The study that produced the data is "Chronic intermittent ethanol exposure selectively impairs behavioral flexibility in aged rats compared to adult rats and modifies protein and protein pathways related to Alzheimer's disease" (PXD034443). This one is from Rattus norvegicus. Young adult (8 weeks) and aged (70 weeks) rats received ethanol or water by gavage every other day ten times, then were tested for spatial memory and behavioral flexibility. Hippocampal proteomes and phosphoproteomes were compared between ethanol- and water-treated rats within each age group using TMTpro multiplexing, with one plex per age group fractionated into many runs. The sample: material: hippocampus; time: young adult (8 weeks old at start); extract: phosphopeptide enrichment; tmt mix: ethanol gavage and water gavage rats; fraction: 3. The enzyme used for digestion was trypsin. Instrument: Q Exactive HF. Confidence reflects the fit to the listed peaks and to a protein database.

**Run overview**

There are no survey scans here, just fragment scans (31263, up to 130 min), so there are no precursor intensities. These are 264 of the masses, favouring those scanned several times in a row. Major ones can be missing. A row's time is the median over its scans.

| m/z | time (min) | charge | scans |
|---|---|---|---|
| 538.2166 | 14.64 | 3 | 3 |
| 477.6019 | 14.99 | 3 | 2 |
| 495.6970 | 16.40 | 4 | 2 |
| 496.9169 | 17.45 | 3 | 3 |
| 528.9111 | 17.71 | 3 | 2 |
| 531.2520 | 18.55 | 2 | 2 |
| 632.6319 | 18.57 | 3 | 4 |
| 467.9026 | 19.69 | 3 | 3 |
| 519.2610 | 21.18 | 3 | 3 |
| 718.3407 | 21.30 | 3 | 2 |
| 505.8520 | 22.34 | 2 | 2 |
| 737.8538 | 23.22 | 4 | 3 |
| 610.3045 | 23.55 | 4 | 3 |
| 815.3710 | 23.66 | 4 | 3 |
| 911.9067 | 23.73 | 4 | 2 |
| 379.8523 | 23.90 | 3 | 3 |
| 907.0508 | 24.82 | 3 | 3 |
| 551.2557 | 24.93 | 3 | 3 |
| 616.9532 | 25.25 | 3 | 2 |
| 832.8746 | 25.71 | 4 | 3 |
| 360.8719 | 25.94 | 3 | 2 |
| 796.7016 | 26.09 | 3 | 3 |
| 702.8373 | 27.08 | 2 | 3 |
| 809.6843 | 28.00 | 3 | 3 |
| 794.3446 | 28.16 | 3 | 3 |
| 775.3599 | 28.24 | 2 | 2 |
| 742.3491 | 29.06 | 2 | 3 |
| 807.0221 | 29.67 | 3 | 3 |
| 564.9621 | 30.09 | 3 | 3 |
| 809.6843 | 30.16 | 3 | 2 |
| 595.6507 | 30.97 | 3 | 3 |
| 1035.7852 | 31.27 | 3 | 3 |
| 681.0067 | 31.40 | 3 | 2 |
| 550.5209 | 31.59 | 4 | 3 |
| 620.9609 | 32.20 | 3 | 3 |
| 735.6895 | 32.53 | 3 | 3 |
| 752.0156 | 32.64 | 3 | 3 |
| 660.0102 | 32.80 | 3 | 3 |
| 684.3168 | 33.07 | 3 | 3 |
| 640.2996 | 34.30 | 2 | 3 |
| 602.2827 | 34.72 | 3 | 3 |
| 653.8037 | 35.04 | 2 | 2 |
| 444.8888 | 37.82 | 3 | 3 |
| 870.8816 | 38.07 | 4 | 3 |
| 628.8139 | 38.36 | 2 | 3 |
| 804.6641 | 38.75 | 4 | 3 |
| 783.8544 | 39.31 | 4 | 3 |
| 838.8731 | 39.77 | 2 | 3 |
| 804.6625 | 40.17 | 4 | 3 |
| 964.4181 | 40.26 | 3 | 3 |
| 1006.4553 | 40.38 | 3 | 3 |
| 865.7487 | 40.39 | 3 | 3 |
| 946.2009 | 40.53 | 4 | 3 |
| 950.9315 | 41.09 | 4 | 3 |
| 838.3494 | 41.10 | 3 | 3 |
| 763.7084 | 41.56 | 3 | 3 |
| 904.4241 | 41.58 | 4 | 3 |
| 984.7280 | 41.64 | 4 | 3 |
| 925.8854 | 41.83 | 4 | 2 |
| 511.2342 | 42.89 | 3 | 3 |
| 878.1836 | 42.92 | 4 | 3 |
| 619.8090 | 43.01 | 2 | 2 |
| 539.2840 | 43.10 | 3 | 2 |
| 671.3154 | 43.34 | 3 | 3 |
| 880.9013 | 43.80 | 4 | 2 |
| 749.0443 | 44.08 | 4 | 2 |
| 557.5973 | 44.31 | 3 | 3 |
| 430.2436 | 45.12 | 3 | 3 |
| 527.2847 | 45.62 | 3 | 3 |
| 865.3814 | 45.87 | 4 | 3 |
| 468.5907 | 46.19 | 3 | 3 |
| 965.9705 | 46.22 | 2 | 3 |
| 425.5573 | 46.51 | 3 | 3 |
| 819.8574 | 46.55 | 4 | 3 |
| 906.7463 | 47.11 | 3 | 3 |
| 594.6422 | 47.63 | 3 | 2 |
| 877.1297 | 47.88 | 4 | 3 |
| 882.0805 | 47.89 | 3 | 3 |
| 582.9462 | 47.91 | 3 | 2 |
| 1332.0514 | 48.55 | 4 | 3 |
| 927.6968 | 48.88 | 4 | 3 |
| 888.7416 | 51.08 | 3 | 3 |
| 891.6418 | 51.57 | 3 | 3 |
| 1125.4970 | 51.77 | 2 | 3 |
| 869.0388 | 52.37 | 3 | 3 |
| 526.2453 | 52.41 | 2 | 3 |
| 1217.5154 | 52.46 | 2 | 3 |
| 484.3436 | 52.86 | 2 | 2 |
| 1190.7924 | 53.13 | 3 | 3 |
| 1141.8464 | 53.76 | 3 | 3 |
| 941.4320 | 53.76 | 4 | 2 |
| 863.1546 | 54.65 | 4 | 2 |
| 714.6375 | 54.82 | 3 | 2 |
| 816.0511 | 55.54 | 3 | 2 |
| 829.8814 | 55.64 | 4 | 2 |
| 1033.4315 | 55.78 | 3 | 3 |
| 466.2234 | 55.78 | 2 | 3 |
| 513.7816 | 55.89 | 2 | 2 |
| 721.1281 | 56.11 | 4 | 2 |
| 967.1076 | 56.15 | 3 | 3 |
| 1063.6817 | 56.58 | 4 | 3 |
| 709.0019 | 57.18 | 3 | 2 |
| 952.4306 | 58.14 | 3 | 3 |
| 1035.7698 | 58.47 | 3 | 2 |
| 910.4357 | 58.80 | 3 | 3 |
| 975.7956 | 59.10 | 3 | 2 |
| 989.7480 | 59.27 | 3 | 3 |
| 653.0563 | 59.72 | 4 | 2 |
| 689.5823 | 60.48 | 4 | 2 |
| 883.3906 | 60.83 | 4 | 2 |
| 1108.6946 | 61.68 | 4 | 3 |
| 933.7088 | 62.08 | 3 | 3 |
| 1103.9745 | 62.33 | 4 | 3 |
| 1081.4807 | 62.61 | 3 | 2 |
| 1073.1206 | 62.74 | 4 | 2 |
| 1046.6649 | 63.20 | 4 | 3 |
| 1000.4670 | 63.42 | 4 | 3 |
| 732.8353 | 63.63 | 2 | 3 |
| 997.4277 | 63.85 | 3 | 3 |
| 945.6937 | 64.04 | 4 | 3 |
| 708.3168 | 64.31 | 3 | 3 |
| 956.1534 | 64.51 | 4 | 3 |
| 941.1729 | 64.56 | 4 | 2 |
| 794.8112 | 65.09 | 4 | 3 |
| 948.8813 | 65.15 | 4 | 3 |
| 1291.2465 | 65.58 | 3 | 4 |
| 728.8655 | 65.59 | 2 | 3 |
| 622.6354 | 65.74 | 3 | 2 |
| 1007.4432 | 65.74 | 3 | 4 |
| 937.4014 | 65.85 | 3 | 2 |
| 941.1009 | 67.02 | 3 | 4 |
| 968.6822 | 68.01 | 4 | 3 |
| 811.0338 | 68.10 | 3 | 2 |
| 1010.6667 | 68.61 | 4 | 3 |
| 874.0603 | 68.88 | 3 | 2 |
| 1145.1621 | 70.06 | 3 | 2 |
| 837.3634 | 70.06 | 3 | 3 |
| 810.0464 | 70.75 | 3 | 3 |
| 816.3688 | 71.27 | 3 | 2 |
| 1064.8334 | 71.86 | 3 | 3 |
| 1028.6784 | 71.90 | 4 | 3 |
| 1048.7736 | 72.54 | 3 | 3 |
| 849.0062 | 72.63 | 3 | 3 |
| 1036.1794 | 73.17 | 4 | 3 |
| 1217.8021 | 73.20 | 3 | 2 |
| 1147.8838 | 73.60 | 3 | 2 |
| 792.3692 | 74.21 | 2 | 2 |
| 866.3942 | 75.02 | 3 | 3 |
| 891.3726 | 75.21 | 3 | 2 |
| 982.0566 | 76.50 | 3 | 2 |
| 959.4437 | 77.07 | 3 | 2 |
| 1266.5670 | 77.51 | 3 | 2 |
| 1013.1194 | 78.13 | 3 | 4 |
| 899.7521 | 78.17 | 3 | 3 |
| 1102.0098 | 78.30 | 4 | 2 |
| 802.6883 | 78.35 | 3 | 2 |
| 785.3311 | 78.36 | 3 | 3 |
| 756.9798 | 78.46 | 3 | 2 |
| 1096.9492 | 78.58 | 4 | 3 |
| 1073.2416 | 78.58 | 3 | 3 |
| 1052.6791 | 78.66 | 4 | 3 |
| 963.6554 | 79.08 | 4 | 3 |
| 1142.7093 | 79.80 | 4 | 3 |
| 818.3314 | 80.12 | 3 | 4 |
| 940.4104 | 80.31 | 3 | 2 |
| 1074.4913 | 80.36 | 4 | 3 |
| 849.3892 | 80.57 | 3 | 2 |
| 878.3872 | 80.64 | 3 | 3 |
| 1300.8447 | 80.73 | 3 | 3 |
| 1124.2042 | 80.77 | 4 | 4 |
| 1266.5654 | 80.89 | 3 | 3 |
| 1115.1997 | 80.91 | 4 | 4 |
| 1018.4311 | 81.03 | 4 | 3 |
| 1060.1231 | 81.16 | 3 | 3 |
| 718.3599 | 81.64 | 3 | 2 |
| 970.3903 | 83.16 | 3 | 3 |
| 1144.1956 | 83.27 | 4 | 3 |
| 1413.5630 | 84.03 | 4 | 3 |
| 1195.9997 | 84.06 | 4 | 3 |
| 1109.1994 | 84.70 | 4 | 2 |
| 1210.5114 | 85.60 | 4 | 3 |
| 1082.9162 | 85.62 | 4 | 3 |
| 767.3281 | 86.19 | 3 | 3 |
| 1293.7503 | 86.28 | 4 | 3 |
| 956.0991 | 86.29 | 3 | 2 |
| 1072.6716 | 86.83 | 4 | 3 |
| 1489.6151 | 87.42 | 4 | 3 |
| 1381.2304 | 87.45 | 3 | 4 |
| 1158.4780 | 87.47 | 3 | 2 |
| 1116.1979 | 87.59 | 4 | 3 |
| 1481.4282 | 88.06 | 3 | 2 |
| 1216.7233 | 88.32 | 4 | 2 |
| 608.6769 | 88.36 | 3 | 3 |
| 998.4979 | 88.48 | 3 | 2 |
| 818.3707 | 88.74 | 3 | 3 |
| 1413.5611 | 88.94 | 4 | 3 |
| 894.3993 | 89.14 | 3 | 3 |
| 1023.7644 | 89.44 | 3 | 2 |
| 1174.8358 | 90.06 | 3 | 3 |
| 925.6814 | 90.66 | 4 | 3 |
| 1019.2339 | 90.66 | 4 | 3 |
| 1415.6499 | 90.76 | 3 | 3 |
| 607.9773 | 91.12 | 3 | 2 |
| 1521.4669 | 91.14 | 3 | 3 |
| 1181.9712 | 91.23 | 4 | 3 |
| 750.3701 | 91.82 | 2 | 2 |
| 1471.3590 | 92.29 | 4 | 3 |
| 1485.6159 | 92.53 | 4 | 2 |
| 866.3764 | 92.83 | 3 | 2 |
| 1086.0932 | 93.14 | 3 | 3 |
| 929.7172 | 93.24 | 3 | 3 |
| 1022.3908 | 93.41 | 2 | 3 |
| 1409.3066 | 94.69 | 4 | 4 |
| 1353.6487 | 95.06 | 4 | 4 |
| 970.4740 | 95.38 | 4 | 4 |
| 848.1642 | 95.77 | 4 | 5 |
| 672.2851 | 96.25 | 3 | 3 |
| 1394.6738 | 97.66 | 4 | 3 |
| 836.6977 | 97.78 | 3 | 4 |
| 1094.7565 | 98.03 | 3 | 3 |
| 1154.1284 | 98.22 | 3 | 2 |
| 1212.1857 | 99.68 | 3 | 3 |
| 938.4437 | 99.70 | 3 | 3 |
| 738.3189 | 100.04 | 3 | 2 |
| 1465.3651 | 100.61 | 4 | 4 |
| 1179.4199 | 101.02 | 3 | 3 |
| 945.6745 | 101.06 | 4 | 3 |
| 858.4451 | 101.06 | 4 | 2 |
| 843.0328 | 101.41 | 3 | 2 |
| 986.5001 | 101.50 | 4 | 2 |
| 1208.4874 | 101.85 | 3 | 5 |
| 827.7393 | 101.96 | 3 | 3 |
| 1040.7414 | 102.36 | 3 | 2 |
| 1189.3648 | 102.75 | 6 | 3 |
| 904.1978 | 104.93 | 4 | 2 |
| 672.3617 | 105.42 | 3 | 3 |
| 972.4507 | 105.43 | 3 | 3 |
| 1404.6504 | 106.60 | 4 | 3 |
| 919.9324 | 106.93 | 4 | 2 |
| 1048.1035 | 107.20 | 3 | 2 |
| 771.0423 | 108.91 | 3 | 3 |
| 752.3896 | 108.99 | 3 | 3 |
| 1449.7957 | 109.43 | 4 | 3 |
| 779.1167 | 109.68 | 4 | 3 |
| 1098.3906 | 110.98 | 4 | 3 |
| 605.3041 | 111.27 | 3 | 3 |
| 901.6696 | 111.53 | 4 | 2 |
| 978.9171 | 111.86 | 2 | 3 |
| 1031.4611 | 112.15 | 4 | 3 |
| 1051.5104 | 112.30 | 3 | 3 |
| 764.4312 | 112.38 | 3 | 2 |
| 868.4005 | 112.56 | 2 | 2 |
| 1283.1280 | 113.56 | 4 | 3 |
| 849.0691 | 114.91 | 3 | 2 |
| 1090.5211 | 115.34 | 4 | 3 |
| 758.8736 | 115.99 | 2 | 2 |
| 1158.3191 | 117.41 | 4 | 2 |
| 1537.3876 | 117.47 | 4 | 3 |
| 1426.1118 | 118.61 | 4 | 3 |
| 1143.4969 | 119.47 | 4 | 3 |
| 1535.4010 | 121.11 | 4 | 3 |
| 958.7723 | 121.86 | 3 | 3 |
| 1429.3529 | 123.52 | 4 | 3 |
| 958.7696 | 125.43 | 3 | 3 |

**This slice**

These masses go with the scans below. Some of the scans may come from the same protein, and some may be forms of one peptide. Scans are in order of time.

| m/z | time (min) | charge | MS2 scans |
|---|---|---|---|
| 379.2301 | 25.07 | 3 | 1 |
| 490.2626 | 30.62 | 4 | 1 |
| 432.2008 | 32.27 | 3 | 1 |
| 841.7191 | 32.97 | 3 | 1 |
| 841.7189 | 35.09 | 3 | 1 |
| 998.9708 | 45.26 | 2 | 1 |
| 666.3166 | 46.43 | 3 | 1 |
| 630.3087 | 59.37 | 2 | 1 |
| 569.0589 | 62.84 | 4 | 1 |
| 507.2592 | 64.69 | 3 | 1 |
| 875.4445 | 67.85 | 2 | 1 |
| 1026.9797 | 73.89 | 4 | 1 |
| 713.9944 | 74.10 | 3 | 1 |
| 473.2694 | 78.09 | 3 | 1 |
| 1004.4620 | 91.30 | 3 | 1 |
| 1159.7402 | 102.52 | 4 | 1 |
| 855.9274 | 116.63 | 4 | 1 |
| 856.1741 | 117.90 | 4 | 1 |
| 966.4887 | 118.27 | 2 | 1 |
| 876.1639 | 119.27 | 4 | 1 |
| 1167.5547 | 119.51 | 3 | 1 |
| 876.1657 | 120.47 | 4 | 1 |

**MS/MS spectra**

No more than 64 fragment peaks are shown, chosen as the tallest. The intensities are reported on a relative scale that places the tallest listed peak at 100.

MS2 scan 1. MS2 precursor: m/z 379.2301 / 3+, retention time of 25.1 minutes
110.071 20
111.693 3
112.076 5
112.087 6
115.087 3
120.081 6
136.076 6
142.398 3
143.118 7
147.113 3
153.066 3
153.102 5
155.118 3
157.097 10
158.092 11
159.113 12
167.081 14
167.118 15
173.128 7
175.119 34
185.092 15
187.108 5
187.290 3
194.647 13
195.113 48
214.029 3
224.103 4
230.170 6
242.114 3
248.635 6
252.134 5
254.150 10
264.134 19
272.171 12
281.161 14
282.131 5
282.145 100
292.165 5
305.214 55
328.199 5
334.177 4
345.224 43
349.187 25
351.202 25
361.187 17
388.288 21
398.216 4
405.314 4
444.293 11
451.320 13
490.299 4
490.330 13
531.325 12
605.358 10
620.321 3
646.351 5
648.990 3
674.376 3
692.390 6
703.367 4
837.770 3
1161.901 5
Ranked matches:
1) K[+304.2071]GDSVGLR - 95%
Marked peaks: imm R-NH3 (112.087); y1-NH3 (158.092); y1 (175.119); tag ion (305.214); y3-NH3 (328.199); y3 (345.224); a1 (405.314); y4 (444.293); b2 (490.330); y5 (531.325); b3 (605.358); y6 (646.351); b4-H2O (674.376); b4 (692.390); y7 (703.367)

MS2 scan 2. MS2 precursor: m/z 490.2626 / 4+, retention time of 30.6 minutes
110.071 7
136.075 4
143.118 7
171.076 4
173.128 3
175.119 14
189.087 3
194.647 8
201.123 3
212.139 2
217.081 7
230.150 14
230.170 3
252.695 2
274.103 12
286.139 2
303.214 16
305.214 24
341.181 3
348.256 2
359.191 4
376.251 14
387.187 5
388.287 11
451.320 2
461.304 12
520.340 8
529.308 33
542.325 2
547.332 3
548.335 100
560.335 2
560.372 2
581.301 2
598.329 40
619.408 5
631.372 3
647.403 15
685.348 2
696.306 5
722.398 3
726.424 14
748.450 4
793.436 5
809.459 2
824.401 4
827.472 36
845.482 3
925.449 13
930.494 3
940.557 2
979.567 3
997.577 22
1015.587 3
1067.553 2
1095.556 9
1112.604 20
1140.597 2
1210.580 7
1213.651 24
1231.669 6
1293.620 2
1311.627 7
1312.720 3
Ranked matches: no reliable match

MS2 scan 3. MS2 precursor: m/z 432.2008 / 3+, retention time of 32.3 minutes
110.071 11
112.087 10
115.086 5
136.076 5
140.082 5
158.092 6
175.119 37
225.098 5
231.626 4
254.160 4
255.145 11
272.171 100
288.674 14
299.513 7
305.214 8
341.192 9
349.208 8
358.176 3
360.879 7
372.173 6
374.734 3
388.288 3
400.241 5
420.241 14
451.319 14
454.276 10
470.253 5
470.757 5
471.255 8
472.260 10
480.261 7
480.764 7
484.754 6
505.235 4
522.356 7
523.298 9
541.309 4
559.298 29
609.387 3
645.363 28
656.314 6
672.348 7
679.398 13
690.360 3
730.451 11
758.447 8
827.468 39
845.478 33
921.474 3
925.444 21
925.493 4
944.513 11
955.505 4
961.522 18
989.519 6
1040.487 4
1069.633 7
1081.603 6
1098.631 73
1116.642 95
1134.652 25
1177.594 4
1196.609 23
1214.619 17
Ranked matches:
1) [+304.2071]-DRS[+79.9663]LS[+79.9663]PR - 99%
Marked peaks: imm R-NH3 (112.087); y1-NH3 (158.092); y1 (175.119); y2-H2O (254.160); y2-NH3 (255.145); y2 (272.171); b2(2+) (288.674); tag ion (305.214); y3-H3PO4 (341.192); b3(2+) (372.173); b1 (420.241); y4-H3PO4 (454.276); b3-H3PO4 (645.363); b4-H3PO4 (758.447); b5-H3PO4 (925.444)

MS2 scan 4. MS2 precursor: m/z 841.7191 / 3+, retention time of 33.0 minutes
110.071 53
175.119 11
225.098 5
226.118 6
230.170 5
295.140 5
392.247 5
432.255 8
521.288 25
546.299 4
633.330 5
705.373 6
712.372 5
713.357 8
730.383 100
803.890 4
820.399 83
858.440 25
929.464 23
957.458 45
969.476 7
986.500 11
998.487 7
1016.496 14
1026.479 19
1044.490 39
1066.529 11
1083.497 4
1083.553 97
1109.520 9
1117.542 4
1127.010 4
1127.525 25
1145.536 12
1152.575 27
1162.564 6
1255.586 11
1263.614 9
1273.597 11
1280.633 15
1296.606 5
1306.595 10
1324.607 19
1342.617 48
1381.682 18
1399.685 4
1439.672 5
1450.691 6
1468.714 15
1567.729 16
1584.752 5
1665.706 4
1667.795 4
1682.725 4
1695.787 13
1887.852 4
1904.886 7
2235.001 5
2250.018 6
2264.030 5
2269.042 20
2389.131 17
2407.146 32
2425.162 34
Ranked matches:
1) [+304.2071]-SEPSDHSTQS[+79.9663]PQQPSNGSLR - 99%
Marked peaks: imm H (110.071); y1 (175.119); int(HS) (225.098); int(PQ) (226.118); b1 (392.247); y4 (432.255); b2 (521.288); y5 (546.299); y6 (633.330); b4 (705.373); y7-H2O (712.372); y7-NH3 (713.357); y7 (730.383); b5 (820.399); y8 (858.440); a6 (929.464); b6 (957.458); y9-NH3 (969.476); y9 (986.500); a7 (1016.496); b7-H2O (1026.479); b7 (1044.490); y10-NH3 (1066.529); y10 (1083.553); a8 (1117.542); b8-H2O (1127.525); b8 (1145.536); y11-H3PO4 (1152.575); b9-H2O (1255.586); b9 (1273.597); y12-H3PO4 (1280.633); b10-H3PO4 (1342.617); y13-H3PO4 (1381.682); b11-H3PO4 (1439.672); y14-H3PO4 (1468.714); b12-H3PO4 (1567.729); b12 (1665.706); b13-H3PO4 (1695.787); y18-H3PO4 (1904.886)

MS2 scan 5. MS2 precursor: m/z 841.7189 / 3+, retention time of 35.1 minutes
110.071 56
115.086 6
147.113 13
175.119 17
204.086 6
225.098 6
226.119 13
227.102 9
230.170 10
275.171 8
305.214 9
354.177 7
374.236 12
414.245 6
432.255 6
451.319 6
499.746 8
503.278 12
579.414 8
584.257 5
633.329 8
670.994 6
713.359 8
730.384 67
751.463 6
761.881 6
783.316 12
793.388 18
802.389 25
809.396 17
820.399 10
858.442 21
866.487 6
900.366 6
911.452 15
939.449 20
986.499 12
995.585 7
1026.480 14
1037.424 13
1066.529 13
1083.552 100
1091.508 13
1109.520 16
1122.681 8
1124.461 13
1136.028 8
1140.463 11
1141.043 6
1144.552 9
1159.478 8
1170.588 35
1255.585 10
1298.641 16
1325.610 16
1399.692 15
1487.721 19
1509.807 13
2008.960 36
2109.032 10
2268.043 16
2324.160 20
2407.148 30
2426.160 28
Same precursor as scan 4, but 2 min later. A modification may sit on another residue here, which would move the fragments between the two sites. The peaks in common include that scan's y1, y4, y6, y7, y8, y9 and y10.
Ranked matches:
1) [+304.2071]-SEPS[+79.9663]DHSTQSPQQPSNGSLR - 50%
2) [+304.2071]-S[+79.9663]EPSDHSTQSPQQPSNGSLR - 45%
The peaks do not settle the modification site.
Marked peaks (first sequence): imm H (110.071); y1 (175.119); int(HS) (225.098); int(PQ) (226.119); int(EP) (227.102); tag ion (305.214); int(PQQ) (354.177); y4-H2O (414.245); y4 (432.255); b2-H2O (503.278); y6 (633.329); y7-NH3 (713.359); y7 (730.384); b5-H3PO4 (802.389); y8 (858.442); b5 (900.366); b6-H3PO4 (939.449); y9 (986.499); b7-H3PO4 (1026.480); b6 (1037.424); y10-NH3 (1066.529); y10 (1083.552); b7 (1124.461); y11 (1170.588); b9-H3PO4 (1255.585); y12 (1298.641); y13 (1399.692)

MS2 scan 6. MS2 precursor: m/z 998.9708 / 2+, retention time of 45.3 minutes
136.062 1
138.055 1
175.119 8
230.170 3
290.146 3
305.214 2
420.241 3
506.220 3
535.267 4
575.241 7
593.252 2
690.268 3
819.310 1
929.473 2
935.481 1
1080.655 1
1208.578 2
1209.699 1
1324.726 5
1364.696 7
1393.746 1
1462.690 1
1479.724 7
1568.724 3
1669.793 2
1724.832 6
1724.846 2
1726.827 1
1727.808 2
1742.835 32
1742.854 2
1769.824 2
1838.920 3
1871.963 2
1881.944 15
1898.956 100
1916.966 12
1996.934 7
Ranked matches:
1) [+304.2071]-DDLK[+304.2071]EDS[+79.9663]SEDR - 98%
Marked peaks: y1 (175.119); y2 (290.146); tag ion (305.214); b1 (420.241); y4 (506.220); b2 (535.267); y5-H3PO4 (575.241); y6-H3PO4 (690.268); y7-H3PO4 (819.310); b4 (1080.655); b5 (1209.699); b6 (1324.726); y9-H3PO4 (1364.696); b7-H3PO4 (1393.746); y10-H3PO4 (1479.724); b10-H3PO4 (1724.846); precursor (1996.934)

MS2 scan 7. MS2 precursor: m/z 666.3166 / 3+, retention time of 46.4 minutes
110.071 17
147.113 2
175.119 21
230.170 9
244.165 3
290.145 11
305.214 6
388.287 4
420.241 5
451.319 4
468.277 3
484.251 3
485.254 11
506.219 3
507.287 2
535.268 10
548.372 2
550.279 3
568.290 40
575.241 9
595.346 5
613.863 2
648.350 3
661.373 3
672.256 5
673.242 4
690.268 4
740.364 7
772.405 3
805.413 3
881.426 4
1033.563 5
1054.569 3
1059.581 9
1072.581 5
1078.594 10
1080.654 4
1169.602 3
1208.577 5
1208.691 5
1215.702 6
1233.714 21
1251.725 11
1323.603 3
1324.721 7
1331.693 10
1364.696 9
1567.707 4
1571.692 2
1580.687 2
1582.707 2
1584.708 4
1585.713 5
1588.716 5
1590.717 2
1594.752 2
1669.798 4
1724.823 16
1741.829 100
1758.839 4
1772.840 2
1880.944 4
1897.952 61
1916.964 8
The same neutral mass as scan 6, at another charge. Recurring here: that scan's b1, b2, b4, b6, y1, y2 and y4.
Ranked matches:
1) [+304.2071]-DDLK[+304.2071]EDS[+79.9663]SEDR - 95%
Marked peaks: y1 (175.119); y2 (290.145); tag ion (305.214); b1 (420.241); y4 (506.219); b2 (535.268); y5-H3PO4 (575.241); b3 (648.350); y6-H3PO4 (690.268); y10-H3PO4(2+) (740.364); b9-H3PO4(2+) (805.413); b4 (1080.654); b6 (1324.721); y9-H3PO4 (1364.696)

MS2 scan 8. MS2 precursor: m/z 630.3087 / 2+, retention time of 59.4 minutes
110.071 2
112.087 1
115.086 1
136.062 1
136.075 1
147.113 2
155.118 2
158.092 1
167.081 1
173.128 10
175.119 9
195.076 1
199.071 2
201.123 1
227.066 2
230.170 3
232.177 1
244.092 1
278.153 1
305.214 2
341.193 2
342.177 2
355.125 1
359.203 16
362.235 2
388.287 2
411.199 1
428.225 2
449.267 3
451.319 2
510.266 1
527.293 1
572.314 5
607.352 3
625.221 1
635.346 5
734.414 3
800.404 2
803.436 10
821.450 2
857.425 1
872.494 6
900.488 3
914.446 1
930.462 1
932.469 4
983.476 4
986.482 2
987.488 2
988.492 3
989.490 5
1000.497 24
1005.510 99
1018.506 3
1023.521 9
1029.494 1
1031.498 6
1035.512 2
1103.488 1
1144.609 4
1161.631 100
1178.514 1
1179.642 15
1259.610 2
Ranked matches:
1) [+304.2071]-GSWVS[+79.9663]PSR - 99%
Marked peaks: imm R-NH3 (112.087); y1-NH3 (158.092); y1 (175.119); tag ion (305.214); y3-H2O (341.193); y3-NH3 (342.177); y3 (359.203); b1 (362.235); y4-H3PO4 (428.225); b2 (449.267); y5-H3PO4 (527.293); a3 (607.352); b3 (635.346); b4 (734.414); y7-H3PO4 (800.404); b5-H3PO4 (803.436); b6-H3PO4 (900.488); precursor (1259.610)

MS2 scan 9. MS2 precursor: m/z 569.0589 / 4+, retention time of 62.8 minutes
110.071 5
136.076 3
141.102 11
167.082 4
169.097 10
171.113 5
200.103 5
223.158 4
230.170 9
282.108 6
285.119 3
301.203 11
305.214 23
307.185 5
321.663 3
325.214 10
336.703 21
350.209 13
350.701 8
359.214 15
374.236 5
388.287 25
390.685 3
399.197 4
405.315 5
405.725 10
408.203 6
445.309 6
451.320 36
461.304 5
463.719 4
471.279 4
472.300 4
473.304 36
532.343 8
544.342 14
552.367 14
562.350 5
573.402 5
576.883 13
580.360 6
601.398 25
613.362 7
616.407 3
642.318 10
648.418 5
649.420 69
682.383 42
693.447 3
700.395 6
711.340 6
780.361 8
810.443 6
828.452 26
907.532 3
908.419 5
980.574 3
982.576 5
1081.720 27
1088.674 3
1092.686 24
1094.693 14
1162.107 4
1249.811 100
Ranked matches:
1) [+304.2071]-S[+79.9663]VAS[+79.9663]SQPAK[+304.2071]PTK[+304.2071] - 70%
2) [+304.2071]-S[+79.9663]VASS[+79.9663]QPAK[+304.2071]PTK[+304.2071] - 30%
The peaks do not settle the modification site.
Marked peaks (first sequence): int(PA-CO) (141.102); int(PA) (169.097); int(VA) (171.113); tag ion (305.214); y3(2+) (325.214); y1 (451.320); b2-H3PO4 (473.304); b3-H3PO4 (544.342); y2 (552.367); y5(2+) (576.883); int(PAK[+304.2071]) (601.398); y6-H2O(2+) (616.407); b3 (642.318); y3 (649.420); b4-H3PO4 (711.340); y4 (1081.720); y6 (1249.811)

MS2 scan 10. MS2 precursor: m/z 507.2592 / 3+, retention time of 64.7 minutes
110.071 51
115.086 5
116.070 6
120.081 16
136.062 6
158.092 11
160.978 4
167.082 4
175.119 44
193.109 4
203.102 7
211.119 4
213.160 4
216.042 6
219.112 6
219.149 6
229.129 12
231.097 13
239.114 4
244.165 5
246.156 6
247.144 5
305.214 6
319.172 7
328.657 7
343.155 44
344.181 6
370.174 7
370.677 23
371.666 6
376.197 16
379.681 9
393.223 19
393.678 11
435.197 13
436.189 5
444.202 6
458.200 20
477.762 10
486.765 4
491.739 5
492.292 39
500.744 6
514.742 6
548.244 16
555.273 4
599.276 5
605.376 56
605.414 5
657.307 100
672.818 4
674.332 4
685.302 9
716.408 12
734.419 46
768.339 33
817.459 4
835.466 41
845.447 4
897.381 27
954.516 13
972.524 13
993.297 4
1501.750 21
Ranked matches:
1) [+304.2071]-Y[+79.9663]HTEIVFAR - 99%
Marked peaks: imm H (110.071); imm F (120.081); y1-NH3 (158.092); y1 (175.119); int(TE-CO) (203.102); int(HT-CO) (211.119); int(IV) (213.160); imm Y(ph) (216.042); int(FA) (219.112); int(VF-CO) (219.149); y2-NH3 (229.129); int(TE) (231.097); int(HT) (239.114); y2 (246.156); int(VF) (247.144); tag ion (305.214); b2(2+) (343.155); int(TEI) (344.181); y3-NH3 (376.197); y3 (393.223); b3(2+) (393.678); b4(2+) (458.200); y8-H2O(2+) (477.762); y8(2+) (486.765); y4 (492.292); b5(2+) (514.742); b1 (548.244); b6-H2O(2+) (555.273); y5 (605.376); a2 (657.307); b2 (685.302); y6-H2O (716.408); y6 (734.419); b3-H2O (768.339); y7-H2O (817.459); y7 (835.466); b4-H2O (897.381); y8-H2O (954.516); y8 (972.524)

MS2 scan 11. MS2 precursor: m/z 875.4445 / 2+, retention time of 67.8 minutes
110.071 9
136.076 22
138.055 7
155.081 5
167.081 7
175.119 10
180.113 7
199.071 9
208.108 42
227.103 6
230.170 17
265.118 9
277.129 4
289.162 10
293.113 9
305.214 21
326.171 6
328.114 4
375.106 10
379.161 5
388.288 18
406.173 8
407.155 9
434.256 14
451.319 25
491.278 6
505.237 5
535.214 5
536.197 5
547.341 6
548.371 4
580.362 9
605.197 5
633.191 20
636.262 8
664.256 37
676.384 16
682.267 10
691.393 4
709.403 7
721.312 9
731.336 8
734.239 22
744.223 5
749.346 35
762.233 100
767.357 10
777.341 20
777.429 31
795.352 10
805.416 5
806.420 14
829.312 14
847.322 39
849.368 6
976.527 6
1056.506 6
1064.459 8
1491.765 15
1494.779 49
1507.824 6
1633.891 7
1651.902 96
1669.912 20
Ranked matches:
1) [+304.2071]-ELETPS[+79.9663]EEK[+304.2071] - 85%
Marked peaks: tag ion (305.214); b1 (434.256); y1 (451.319); b2 (547.341); y2 (580.362); b3 (676.384); y3-H2O (691.393); y3 (709.403); b4 (777.429); y6-H3PO4 (976.527)

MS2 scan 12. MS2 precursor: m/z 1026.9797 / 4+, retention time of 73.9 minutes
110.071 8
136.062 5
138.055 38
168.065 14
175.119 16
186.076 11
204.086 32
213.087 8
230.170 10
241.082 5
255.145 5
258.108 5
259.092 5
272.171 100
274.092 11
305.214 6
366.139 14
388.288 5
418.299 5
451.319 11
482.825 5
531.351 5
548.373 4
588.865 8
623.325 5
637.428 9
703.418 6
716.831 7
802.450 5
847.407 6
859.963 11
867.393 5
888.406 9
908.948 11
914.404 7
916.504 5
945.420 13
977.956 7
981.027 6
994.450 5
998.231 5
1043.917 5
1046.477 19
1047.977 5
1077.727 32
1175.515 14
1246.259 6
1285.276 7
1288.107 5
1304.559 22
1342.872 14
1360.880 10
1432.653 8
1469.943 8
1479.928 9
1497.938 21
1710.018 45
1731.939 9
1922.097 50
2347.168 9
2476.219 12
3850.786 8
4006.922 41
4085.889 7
Ranked matches:
1) [+304.2071]-K[+304.2071]VQIPVSHPDPDPVS[+79.9663]DNEDDSYDEDVHDPR - 55%
2) [+304.2071]-K[+304.2071]VQIPVSHPDPDPVSDNEDDS[+79.9663]YDEDVHDPR - 25%
3) [+304.2071]-K[+304.2071]VQIPVSHPDPDPVSDNEDDSY[+79.9663]DEDVHDPR - 10%
The peaks do not settle the modification site.
Marked peaks (first sequence): imm H (110.071); y1 (175.119); int(PD) (213.087); y2-NH3 (255.145); y2 (272.171); tag ion (305.214); b3(2+) (482.825); y5 (623.325); b6(2+) (637.428); y7 (867.393); b4 (1077.727); b7-H2O (1342.872); b7 (1360.880); a8 (1469.943); b8-H2O (1479.928); b8 (1497.938); b10 (1710.018); b12 (1922.097)

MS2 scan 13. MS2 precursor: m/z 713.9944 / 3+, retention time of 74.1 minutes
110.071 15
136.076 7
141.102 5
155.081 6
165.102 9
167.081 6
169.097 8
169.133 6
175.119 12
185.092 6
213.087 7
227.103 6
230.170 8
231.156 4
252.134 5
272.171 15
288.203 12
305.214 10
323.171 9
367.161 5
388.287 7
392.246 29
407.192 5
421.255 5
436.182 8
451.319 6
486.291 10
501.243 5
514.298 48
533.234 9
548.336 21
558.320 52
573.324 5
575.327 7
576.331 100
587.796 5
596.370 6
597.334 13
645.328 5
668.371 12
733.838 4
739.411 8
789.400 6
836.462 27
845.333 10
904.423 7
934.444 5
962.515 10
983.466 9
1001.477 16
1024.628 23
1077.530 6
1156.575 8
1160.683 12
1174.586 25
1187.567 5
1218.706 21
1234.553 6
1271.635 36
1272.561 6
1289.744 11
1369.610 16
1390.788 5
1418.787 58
Ranked matches:
1) [+304.2071]-SPSPPPDGS[+79.9663]PAAT[+79.9663]PEIR - 99%
Marked peaks: int(PA-CO) (141.102); int(PS-H2O) (167.081); int(PA) (169.097); y1 (175.119); int(PS) (185.092); int(PD) (213.087); int(PE) (227.103); y2 (288.203); tag ion (305.214); int(PPDG) (367.161); b1 (392.246); int(PPPD) (407.192); y4 (514.298); a3 (548.336); b3-H2O (558.320); b3 (576.331); y5-H3PO4 (597.334); y6-H3PO4 (668.371); y14-H3PO4(2+) (733.838); y7-H3PO4 (739.411); y8-H3PO4 (836.462); y8 (934.444); y12-H3PO4 (1272.561); y13-H3PO4 (1369.610)

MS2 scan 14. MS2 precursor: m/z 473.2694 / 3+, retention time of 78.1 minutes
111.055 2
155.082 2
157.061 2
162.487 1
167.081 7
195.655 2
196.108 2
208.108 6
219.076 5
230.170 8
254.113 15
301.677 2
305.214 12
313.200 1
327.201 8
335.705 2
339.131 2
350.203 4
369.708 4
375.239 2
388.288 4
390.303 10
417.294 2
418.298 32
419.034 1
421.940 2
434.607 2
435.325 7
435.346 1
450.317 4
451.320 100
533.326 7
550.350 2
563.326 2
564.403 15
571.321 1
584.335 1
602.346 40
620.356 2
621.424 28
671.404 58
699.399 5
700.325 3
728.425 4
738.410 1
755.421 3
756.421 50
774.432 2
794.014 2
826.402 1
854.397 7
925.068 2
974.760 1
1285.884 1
Ranked matches:
1) [+304.2071]-IDS[+79.9663]PGLK[+304.2071] - 99%
Marked peaks: int(PG) (155.082); tag ion (305.214); a1 (390.303); b1 (418.298); y1 (451.320); b2 (533.326); y2 (564.403); b3-H3PO4 (602.346); y3 (621.424); b4-H3PO4 (699.399); b3 (700.325); b5-H3PO4 (756.421); a5 (826.402); b5 (854.397)

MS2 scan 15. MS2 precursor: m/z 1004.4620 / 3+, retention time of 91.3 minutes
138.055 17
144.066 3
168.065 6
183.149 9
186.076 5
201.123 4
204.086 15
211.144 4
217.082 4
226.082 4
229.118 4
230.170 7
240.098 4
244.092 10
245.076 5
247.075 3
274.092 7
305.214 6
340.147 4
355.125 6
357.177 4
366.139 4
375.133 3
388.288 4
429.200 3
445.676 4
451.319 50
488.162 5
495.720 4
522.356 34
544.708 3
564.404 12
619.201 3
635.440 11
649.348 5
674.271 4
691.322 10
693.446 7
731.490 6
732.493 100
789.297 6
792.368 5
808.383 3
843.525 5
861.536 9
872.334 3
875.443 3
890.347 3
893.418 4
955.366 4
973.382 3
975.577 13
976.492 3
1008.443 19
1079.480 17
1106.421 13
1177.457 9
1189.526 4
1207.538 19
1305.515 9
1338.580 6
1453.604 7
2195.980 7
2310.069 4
Ranked matches:
1) [+304.2071]-SS[+79.9663]DDTTDAQMDEQDLNEPLAK[+304.2071] - 60%
2) [+304.2071]-S[+79.9663]SDDTTDAQMDEQDLNEPLAK[+304.2071] - 40%
The peaks do not settle the modification site.
Marked peaks (first sequence): int(PL-CO) (183.149); int(DL-CO) (201.123); int(PL) (211.144); int(DT) (217.082); int(DL) (229.118); int(QD) (244.092); int(DE) (245.076); int(MD) (247.075); tag ion (305.214); int(QDL) (357.177); int(QMD) (375.133); y1 (451.319); int(DEQD) (488.162); y2 (522.356); y3 (635.440); b3 (674.271); b4-H3PO4 (691.322); y4 (732.493); b4 (789.297); b5-H3PO4 (792.368); y5-H2O (843.525); y5 (861.536); b5-H2O (872.334); b5 (890.347); b6-H3PO4 (893.418); b6-H2O (973.382); y6 (975.577); b7-H3PO4 (1008.443); b8-H3PO4 (1079.480); b7 (1106.421); b8 (1177.457); b9-H3PO4 (1207.538); b9 (1305.515); b10-H3PO4 (1338.580); b11-H3PO4 (1453.604)

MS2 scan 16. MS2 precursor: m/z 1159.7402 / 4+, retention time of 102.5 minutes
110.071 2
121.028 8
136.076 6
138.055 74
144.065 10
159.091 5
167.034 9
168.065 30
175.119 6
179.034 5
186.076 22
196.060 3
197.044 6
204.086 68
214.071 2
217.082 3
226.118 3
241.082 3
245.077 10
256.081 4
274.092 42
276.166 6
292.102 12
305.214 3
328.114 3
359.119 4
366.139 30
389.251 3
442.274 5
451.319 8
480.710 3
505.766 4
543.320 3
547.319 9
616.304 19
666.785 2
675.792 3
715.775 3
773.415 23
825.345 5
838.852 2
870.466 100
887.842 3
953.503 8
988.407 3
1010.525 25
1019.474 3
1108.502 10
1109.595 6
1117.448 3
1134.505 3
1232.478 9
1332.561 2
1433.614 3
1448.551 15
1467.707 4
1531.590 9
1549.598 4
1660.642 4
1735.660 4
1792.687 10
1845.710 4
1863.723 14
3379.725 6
Ranked matches:
1) [+304.2071]-HTS[+79.9663]DYEDTDTEGGAYTDQELDETLNDEVGT[+79.9663]PPESAITR - 95%
Marked peaks: imm H (110.071); imm Y (136.076); y1 (175.119); int(DT) (217.082); int(ED) (245.077); y2 (276.166); tag ion (305.214); int(NDE) (359.119); y3 (389.251); b1 (442.274); y10-H3PO4(2+) (505.766); b2 (543.320); y5 (547.319); b9-H3PO4(2+) (675.792); b9-H2O(2+) (715.775); y7 (773.415); b4 (825.345); y8 (870.466); b13-H2O(2+) (887.842); y9-H3PO4 (953.503); b5 (988.407); y10-H3PO4 (1010.525); b6-H3PO4 (1019.474); y10 (1108.502); y11-H3PO4 (1109.595); b6 (1117.448); b7-H3PO4 (1134.505); b7 (1232.478); b9 (1448.551); y14-H3PO4 (1467.707); b10-H2O (1531.590); b10 (1549.598); b11-H2O (1660.642); b12 (1735.660); b13 (1792.687); b14-H2O (1845.710); b14 (1863.723)

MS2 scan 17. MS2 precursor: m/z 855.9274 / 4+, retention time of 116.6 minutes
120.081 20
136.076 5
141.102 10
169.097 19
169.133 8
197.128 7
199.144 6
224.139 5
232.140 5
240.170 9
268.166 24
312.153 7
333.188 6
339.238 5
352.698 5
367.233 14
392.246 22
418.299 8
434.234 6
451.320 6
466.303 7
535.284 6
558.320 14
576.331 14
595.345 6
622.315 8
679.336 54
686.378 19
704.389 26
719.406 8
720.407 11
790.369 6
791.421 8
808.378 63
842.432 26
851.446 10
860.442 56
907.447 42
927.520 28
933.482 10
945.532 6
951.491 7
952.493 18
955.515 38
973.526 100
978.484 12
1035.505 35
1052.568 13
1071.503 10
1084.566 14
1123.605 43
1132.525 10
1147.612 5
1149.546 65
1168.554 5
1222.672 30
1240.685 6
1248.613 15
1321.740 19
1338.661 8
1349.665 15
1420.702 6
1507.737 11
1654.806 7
Ranked matches:
1) [+304.2071]-SPSQSS[+79.9663]LPAVVVETFSATVNGAVEGSTTTGR - 90%
2) [+304.2071]-SPSQS[+79.9663]SLPAVVVETFSATVNGAVEGSTTTGR - 5%
The peaks do not settle the modification site.
Marked peaks (first sequence): imm F (120.081); int(PA-CO) (141.102); int(PA) (169.097); int(VV) (199.144); y2 (232.140); int(PAV) (268.166); y3 (333.188); int(PAVV) (367.233); b1 (392.246); y4 (434.234); int(PAVVV) (466.303); y5 (535.284); b3-H2O (558.320); b3 (576.331); int(PAVVVE) (595.345); y6 (622.315); y7 (679.336); b4-H2O (686.378); b4 (704.389); y8-H2O (790.369); b5 (791.421); y8 (808.378); b6-H3PO4 (860.442); y9 (907.447); b7-H3PO4 (973.526); y10 (978.484); y11 (1035.505); b7 (1071.503); y12-NH3 (1132.525); y12 (1149.546); b8 (1168.554); b10-H3PO4 (1240.685); y13 (1248.613); b10 (1338.661); y14 (1349.665); y15 (1420.702); y16 (1507.737); y17 (1654.806)

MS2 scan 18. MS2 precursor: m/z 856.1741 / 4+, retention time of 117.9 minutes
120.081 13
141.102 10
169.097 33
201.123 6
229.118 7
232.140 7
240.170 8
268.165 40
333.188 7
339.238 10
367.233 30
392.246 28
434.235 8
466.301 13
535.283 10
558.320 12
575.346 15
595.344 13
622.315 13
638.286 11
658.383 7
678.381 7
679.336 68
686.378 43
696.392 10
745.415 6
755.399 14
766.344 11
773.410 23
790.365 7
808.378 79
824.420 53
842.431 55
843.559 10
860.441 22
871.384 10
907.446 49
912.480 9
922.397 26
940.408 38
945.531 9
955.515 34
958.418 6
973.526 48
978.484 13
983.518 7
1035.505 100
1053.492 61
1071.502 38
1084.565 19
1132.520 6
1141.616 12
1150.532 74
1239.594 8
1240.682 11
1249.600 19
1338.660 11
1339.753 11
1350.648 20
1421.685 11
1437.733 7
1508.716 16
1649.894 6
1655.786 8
Relative to scan 17, this peptide measures about 0.99 Da heavier. The peaks in common include scan 17's y4, y5, y6, y7, y8, y9, y10 and y11. Shifted by that mass: scan 17's y12 to 1150.532, y13 to 1249.600, y14 to 1350.648, y15 to 1421.685, y16 to 1508.716.
Ranked matches:
1) [+304.2071]-SPS[+79.9663]QSSLPAVVVETFSATVN[+0.9840]GAVEGSTTTGR - 90%
Marked peaks: imm F (120.081); int(PA-CO) (141.102); int(PA) (169.097); int(SL) (201.123); int(VE) (229.118); y2 (232.140); int(PAV) (268.165); y3 (333.188); int(PAVV) (367.233); b1 (392.246); y4 (434.235); int(PAVVV) (466.301); y5 (535.283); b3-H3PO4 (558.320); int(PAVVVE) (595.344); y6 (622.315); b3-H2O (638.286); y7 (679.336); b4-H3PO4 (686.378); b4-H2O (766.344); b5-H3PO4 (773.410); y8-H2O (790.365); y8 (808.378); b6-H3PO4 (860.441); b5 (871.384); y9 (907.446); b6-H2O (940.408); b6 (958.418); b7-H3PO4 (973.526); y10 (978.484); y11 (1035.505); b7-H2O (1053.492); b7 (1071.502); y12-H2O (1132.520); b9-H3PO4 (1141.616); y12 (1150.532); b9 (1239.594); b10-H3PO4 (1240.682); y13 (1249.600); b10 (1338.660); b11-H3PO4 (1339.753); y14 (1350.648); y15 (1421.685); b11 (1437.733); y16 (1508.716); y17 (1655.786)

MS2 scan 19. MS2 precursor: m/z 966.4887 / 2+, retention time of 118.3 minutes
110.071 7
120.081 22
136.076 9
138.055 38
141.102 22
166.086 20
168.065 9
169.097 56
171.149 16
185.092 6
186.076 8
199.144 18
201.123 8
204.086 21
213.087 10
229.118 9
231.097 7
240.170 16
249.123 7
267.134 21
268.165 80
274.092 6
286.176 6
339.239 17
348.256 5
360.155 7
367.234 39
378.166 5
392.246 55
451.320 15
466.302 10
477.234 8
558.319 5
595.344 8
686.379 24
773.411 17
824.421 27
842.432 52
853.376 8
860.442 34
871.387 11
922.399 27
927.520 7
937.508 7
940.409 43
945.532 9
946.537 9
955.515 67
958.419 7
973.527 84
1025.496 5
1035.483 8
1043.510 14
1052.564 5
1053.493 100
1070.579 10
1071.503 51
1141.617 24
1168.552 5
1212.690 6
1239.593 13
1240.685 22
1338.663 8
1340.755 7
Against scan 17, this peptide measures about 1488.72 Da lighter. Recurring here: scan 17's b1, b7, b8 and b10. Shifted by that mass: scan 17's y17 to 166.086 (y1 here).
Ranked matches:
1) [+304.2071]-SPS[+79.9663]QSSLPAVVVETF - 98%
Marked peaks: imm F (120.081); int(PA-CO) (141.102); y1 (166.086); int(PA) (169.097); int(VV-CO) (171.149); int(VV) (199.144); int(SL) (201.123); int(ET-H2O) (213.087); int(VE) (229.118); int(ET) (231.097); y2-H2O (249.123); y2 (267.134); int(PAV) (268.165); int(PAVV) (367.234); y3-H2O (378.166); b1 (392.246); int(PAVVV) (466.302); y4-H2O (477.234); b3-H3PO4 (558.319); int(PAVVVE) (595.344); b4-H3PO4 (686.379); b5-H3PO4 (773.411); b5-H2O (853.376); b6-H3PO4 (860.442); b5 (871.387); b6-H2O (940.409); b6 (958.419); b7-H3PO4 (973.527); a7 (1043.510); b7-H2O (1053.493); b8-H3PO4 (1070.579); b7 (1071.503); b9-H3PO4 (1141.617); b8 (1168.552); b9 (1239.593); b10-H3PO4 (1240.685); b10 (1338.663)

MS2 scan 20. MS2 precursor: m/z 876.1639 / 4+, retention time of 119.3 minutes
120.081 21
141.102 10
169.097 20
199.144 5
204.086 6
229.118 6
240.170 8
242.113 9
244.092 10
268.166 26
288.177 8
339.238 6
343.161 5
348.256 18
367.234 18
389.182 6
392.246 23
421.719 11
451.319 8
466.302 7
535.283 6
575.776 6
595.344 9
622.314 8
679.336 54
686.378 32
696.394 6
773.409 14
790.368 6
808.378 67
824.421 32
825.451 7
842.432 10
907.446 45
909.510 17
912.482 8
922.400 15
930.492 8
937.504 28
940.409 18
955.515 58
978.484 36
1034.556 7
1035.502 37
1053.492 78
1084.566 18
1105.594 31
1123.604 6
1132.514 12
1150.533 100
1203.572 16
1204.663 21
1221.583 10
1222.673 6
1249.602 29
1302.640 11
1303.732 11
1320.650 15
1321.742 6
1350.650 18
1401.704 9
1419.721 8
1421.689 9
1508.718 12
Compared with scan 18, the neutral mass is about 79.96 Da heavier. Shared peaks include scan 18's y9, y10, y11, y12, y13, y14, y15 and y16.
Ranked matches:
1) [+304.2071]-SPS[+79.9663]QSS[+79.9663]LPAVVVETFSATVN[+0.9840]GAVEGSTTTGR - 90%
Marked peaks: imm F (120.081); int(PA-CO) (141.102); int(PA) (169.097); int(VV) (199.144); int(VE) (229.118); int(N[+0.9840]GA) (244.092); int(PAV) (268.166); int(VN[+0.9840]GA) (343.161); int(PAVV) (367.234); b1 (392.246); int(PAVVV) (466.302); y5 (535.283); int(PAVVVE) (595.344); y6 (622.314); y7 (679.336); b4-H3PO4 (686.378); b5-H3PO4 (773.409); y8-H2O (790.368); y8 (808.378); y9 (907.446); b6-H3PO4 (940.409); y10 (978.484); y11 (1035.502); b7-H3PO4 (1053.492); y12-H2O (1132.514); y12 (1150.533); b9-H3PO4 (1221.583); y13 (1249.602); b10-H3PO4 (1320.650); y14 (1350.650); b11-H3PO4 (1419.721); y15 (1421.689); y16 (1508.718)

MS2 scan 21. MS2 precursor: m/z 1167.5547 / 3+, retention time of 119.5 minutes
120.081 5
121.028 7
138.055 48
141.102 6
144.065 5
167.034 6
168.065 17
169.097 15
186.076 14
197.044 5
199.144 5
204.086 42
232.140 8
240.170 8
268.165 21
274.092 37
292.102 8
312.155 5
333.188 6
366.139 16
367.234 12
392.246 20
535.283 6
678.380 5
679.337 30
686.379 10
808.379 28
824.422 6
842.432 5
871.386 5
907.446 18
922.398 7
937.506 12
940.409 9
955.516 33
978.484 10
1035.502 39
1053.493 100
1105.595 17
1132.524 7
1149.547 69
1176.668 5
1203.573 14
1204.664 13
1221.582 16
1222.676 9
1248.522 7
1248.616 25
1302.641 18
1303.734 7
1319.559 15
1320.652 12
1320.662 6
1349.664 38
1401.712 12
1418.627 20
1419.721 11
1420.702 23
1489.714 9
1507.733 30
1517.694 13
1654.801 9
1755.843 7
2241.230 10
Compared with scan 17, this peptide measures about 79.96 Da heavier. Shared peaks include that scan's y10, y11, y12, y13, y14, y15, y16 and y17. Shifted by that mass: scan 17's b5 to 871.386, b8 to 1248.522, b10 to 1418.627.
Ranked matches:
1) [+304.2071]-SPS[+79.9663]QSS[+79.9663]LPAVVVETFSATVNGAVEGSTTTGR - 50%
2) [+304.2071]-SPSQS[+79.9663]S[+79.9663]LPAVVVETFSATVNGAVEGSTTTGR - 45%
The peaks do not settle the modification site.
Marked peaks (first sequence): imm F (120.081); int(PA-CO) (141.102); int(PA) (169.097); int(VV) (199.144); y2 (232.140); int(PAV) (268.165); y3 (333.188); int(PAVV) (367.234); b1 (392.246); y5 (535.283); y7 (679.337); b4-H3PO4 (686.379); y8 (808.379); b5 (871.386); y9 (907.446); b6-H3PO4 (940.409); y10 (978.484); y11 (1035.502); b7-H3PO4 (1053.493); y12-NH3 (1132.524); y12 (1149.547); b9-H3PO4 (1221.582); b8 (1248.522); y13 (1248.616); b9 (1319.559); b10-H3PO4 (1320.652); y14 (1349.664); b10 (1418.627); b11-H3PO4 (1419.721); y15 (1420.702); y16-H2O (1489.714); y16 (1507.733); b11 (1517.694); y17 (1654.801); y18 (1755.843)

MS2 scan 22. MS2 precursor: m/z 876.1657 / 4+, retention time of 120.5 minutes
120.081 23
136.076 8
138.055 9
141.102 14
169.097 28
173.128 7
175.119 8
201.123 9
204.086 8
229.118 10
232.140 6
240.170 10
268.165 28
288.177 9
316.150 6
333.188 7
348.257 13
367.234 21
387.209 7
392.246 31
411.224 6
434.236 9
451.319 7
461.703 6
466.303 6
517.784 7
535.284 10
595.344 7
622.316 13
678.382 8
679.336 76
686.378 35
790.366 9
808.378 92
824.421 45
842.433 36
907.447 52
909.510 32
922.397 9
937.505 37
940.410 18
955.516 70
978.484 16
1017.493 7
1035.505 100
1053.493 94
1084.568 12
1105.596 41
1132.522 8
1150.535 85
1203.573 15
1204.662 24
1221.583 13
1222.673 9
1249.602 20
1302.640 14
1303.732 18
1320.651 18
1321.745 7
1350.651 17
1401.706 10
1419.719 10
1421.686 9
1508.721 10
The same precursor as scan 20. A modification may sit on another residue here, which would move the fragments between the two sites. Recurring here: scan 20's y9, y10, y11, y12, y13, y14, y15 and y16.
Ranked matches:
1) [+304.2071]-SPS[+79.9663]QS[+79.9663]SLPAVVVETFSATVN[+0.9840]GAVEGSTTTGR - 90%
Marked peaks: imm F (120.081); int(PA-CO) (141.102); int(PA) (169.097); int(SL-CO) (173.128); y1 (175.119); int(SL) (201.123); int(VE) (229.118); y2 (232.140); int(PAV) (268.165); int(TVN[+0.9840]) (316.150); y3 (333.188); int(PAVV) (367.234); b1 (392.246); y4 (434.236); int(PAVVV) (466.303); y5 (535.284); int(PAVVVE) (595.344); y6 (622.316); y7 (679.336); b4-H3PO4 (686.378); y8-H2O (790.366); y8 (808.378); y9 (907.447); b6-H3PO4 (940.410); y10 (978.484); y11-H2O (1017.493); y11 (1035.505); b7-H3PO4 (1053.493); y12-H2O (1132.522); y12 (1150.535); b9-H3PO4 (1221.583); y13 (1249.602); b10-H3PO4 (1320.651); y14 (1350.651); b11-H3PO4 (1419.719); y15 (1421.686); y16 (1508.721)

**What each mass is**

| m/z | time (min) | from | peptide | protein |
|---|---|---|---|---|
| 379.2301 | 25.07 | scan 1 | K[+304.2071]GDSVGLR | Tjp1 |
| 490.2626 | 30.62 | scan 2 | unlabelled | - |
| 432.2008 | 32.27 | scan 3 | [+304.2071]-DRS[+79.9663]LS[+79.9663]PR | Tjp1 (or a close relative) |
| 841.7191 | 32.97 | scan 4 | [+304.2071]-SEPSDHSTQS[+79.9663]PQQPSNGSLR | Tjp1 |
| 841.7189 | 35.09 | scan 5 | [+304.2071]-SEPS[+79.9663]DHSTQSPQQPSNGSLR (site uncertain) | Tjp1 |
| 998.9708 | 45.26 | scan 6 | [+304.2071]-DDLK[+304.2071]EDS[+79.9663]SEDR | Bcan |
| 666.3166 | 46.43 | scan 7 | [+304.2071]-DDLK[+304.2071]EDS[+79.9663]SEDR | Bcan |
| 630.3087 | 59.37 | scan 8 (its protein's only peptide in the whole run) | [+304.2071]-GSWVS[+79.9663]PSR | Tmem121b (rests on one peptide) |
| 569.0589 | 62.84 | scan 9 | [+304.2071]-S[+79.9663]VAS[+79.9663]SQPAK[+304.2071]PTK[+304.2071] (site uncertain) | Tjp1 |
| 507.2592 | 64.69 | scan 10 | [+304.2071]-Y[+79.9663]HTEIVFAR | Atp1a1 |
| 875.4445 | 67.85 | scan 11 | [+304.2071]-ELETPS[+79.9663]EEK[+304.2071] | Bcan |
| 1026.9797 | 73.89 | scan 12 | [+304.2071]-K[+304.2071]VQIPVSHPDPDPVS[+79.9663]DNEDDSYDEDVHDPR (site uncertain) | Tjp1 |
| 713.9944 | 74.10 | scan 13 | [+304.2071]-SPSPPPDGS[+79.9663]PAAT[+79.9663]PEIR | Bin1 |
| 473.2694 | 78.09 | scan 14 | [+304.2071]-IDS[+79.9663]PGLK[+304.2071] | Tjp1 |
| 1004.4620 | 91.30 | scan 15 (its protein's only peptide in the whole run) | [+304.2071]-SS[+79.9663]DDTTDAQMDEQDLNEPLAK[+304.2071] (site uncertain) | Slmap (rests on one peptide) |
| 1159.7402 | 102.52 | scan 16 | [+304.2071]-HTS[+79.9663]DYEDTDTEGGAYTDQELDETLNDEVGT[+79.9663]PPESAITR | Tjp1 |
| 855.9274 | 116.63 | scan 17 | [+304.2071]-SPSQSS[+79.9663]LPAVVVETFSATVNGAVEGSTTTGR (site uncertain) | a variant or close relative of Bin1 |
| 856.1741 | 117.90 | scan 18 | [+304.2071]-SPS[+79.9663]QSSLPAVVVETFSATVN[+0.9840]GAVEGSTTTGR | a variant or close relative of Bin1 |
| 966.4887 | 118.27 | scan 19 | [+304.2071]-SPS[+79.9663]QSSLPAVVVETF | a variant or close relative of Bin1 |
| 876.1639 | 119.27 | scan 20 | [+304.2071]-SPS[+79.9663]QSS[+79.9663]LPAVVVETFSATVN[+0.9840]GAVEGSTTTGR | a variant or close relative of Bin1 |
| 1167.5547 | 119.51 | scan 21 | [+304.2071]-SPS[+79.9663]QSS[+79.9663]LPAVVVETFSATVNGAVEGSTTTGR (site uncertain) | a variant or close relative of Bin1 |
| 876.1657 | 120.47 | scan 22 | [+304.2071]-SPS[+79.9663]QS[+79.9663]SLPAVVVETFSATVN[+0.9840]GAVEGSTTTGR | a variant or close relative of Bin1 |

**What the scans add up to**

- Scans 1, 3, 4, 5, 9, 12, 14 and 16: 7 peptides of Tight junction protein ZO-1 (Tjp1, A0A0G2K2P5). These scans cover residues 111-140, 164-170, 175-186, 320-339, 429-436, 839-876 and 910-916 of its 1765 residues. 1 of the peptides could also come from a close relative.
- Scans 6, 7 and 11: 2 peptides of Brevican core protein (Bcan, A6J642). These scans cover residues 23-33 and 582-590 of its 883 residues.
- Scans 13, 17, 18, 19, 20, 21 and 22: 3 peptides of Myc box-dependent-interacting protein 1 (Bin1, O08839) or of its close relatives.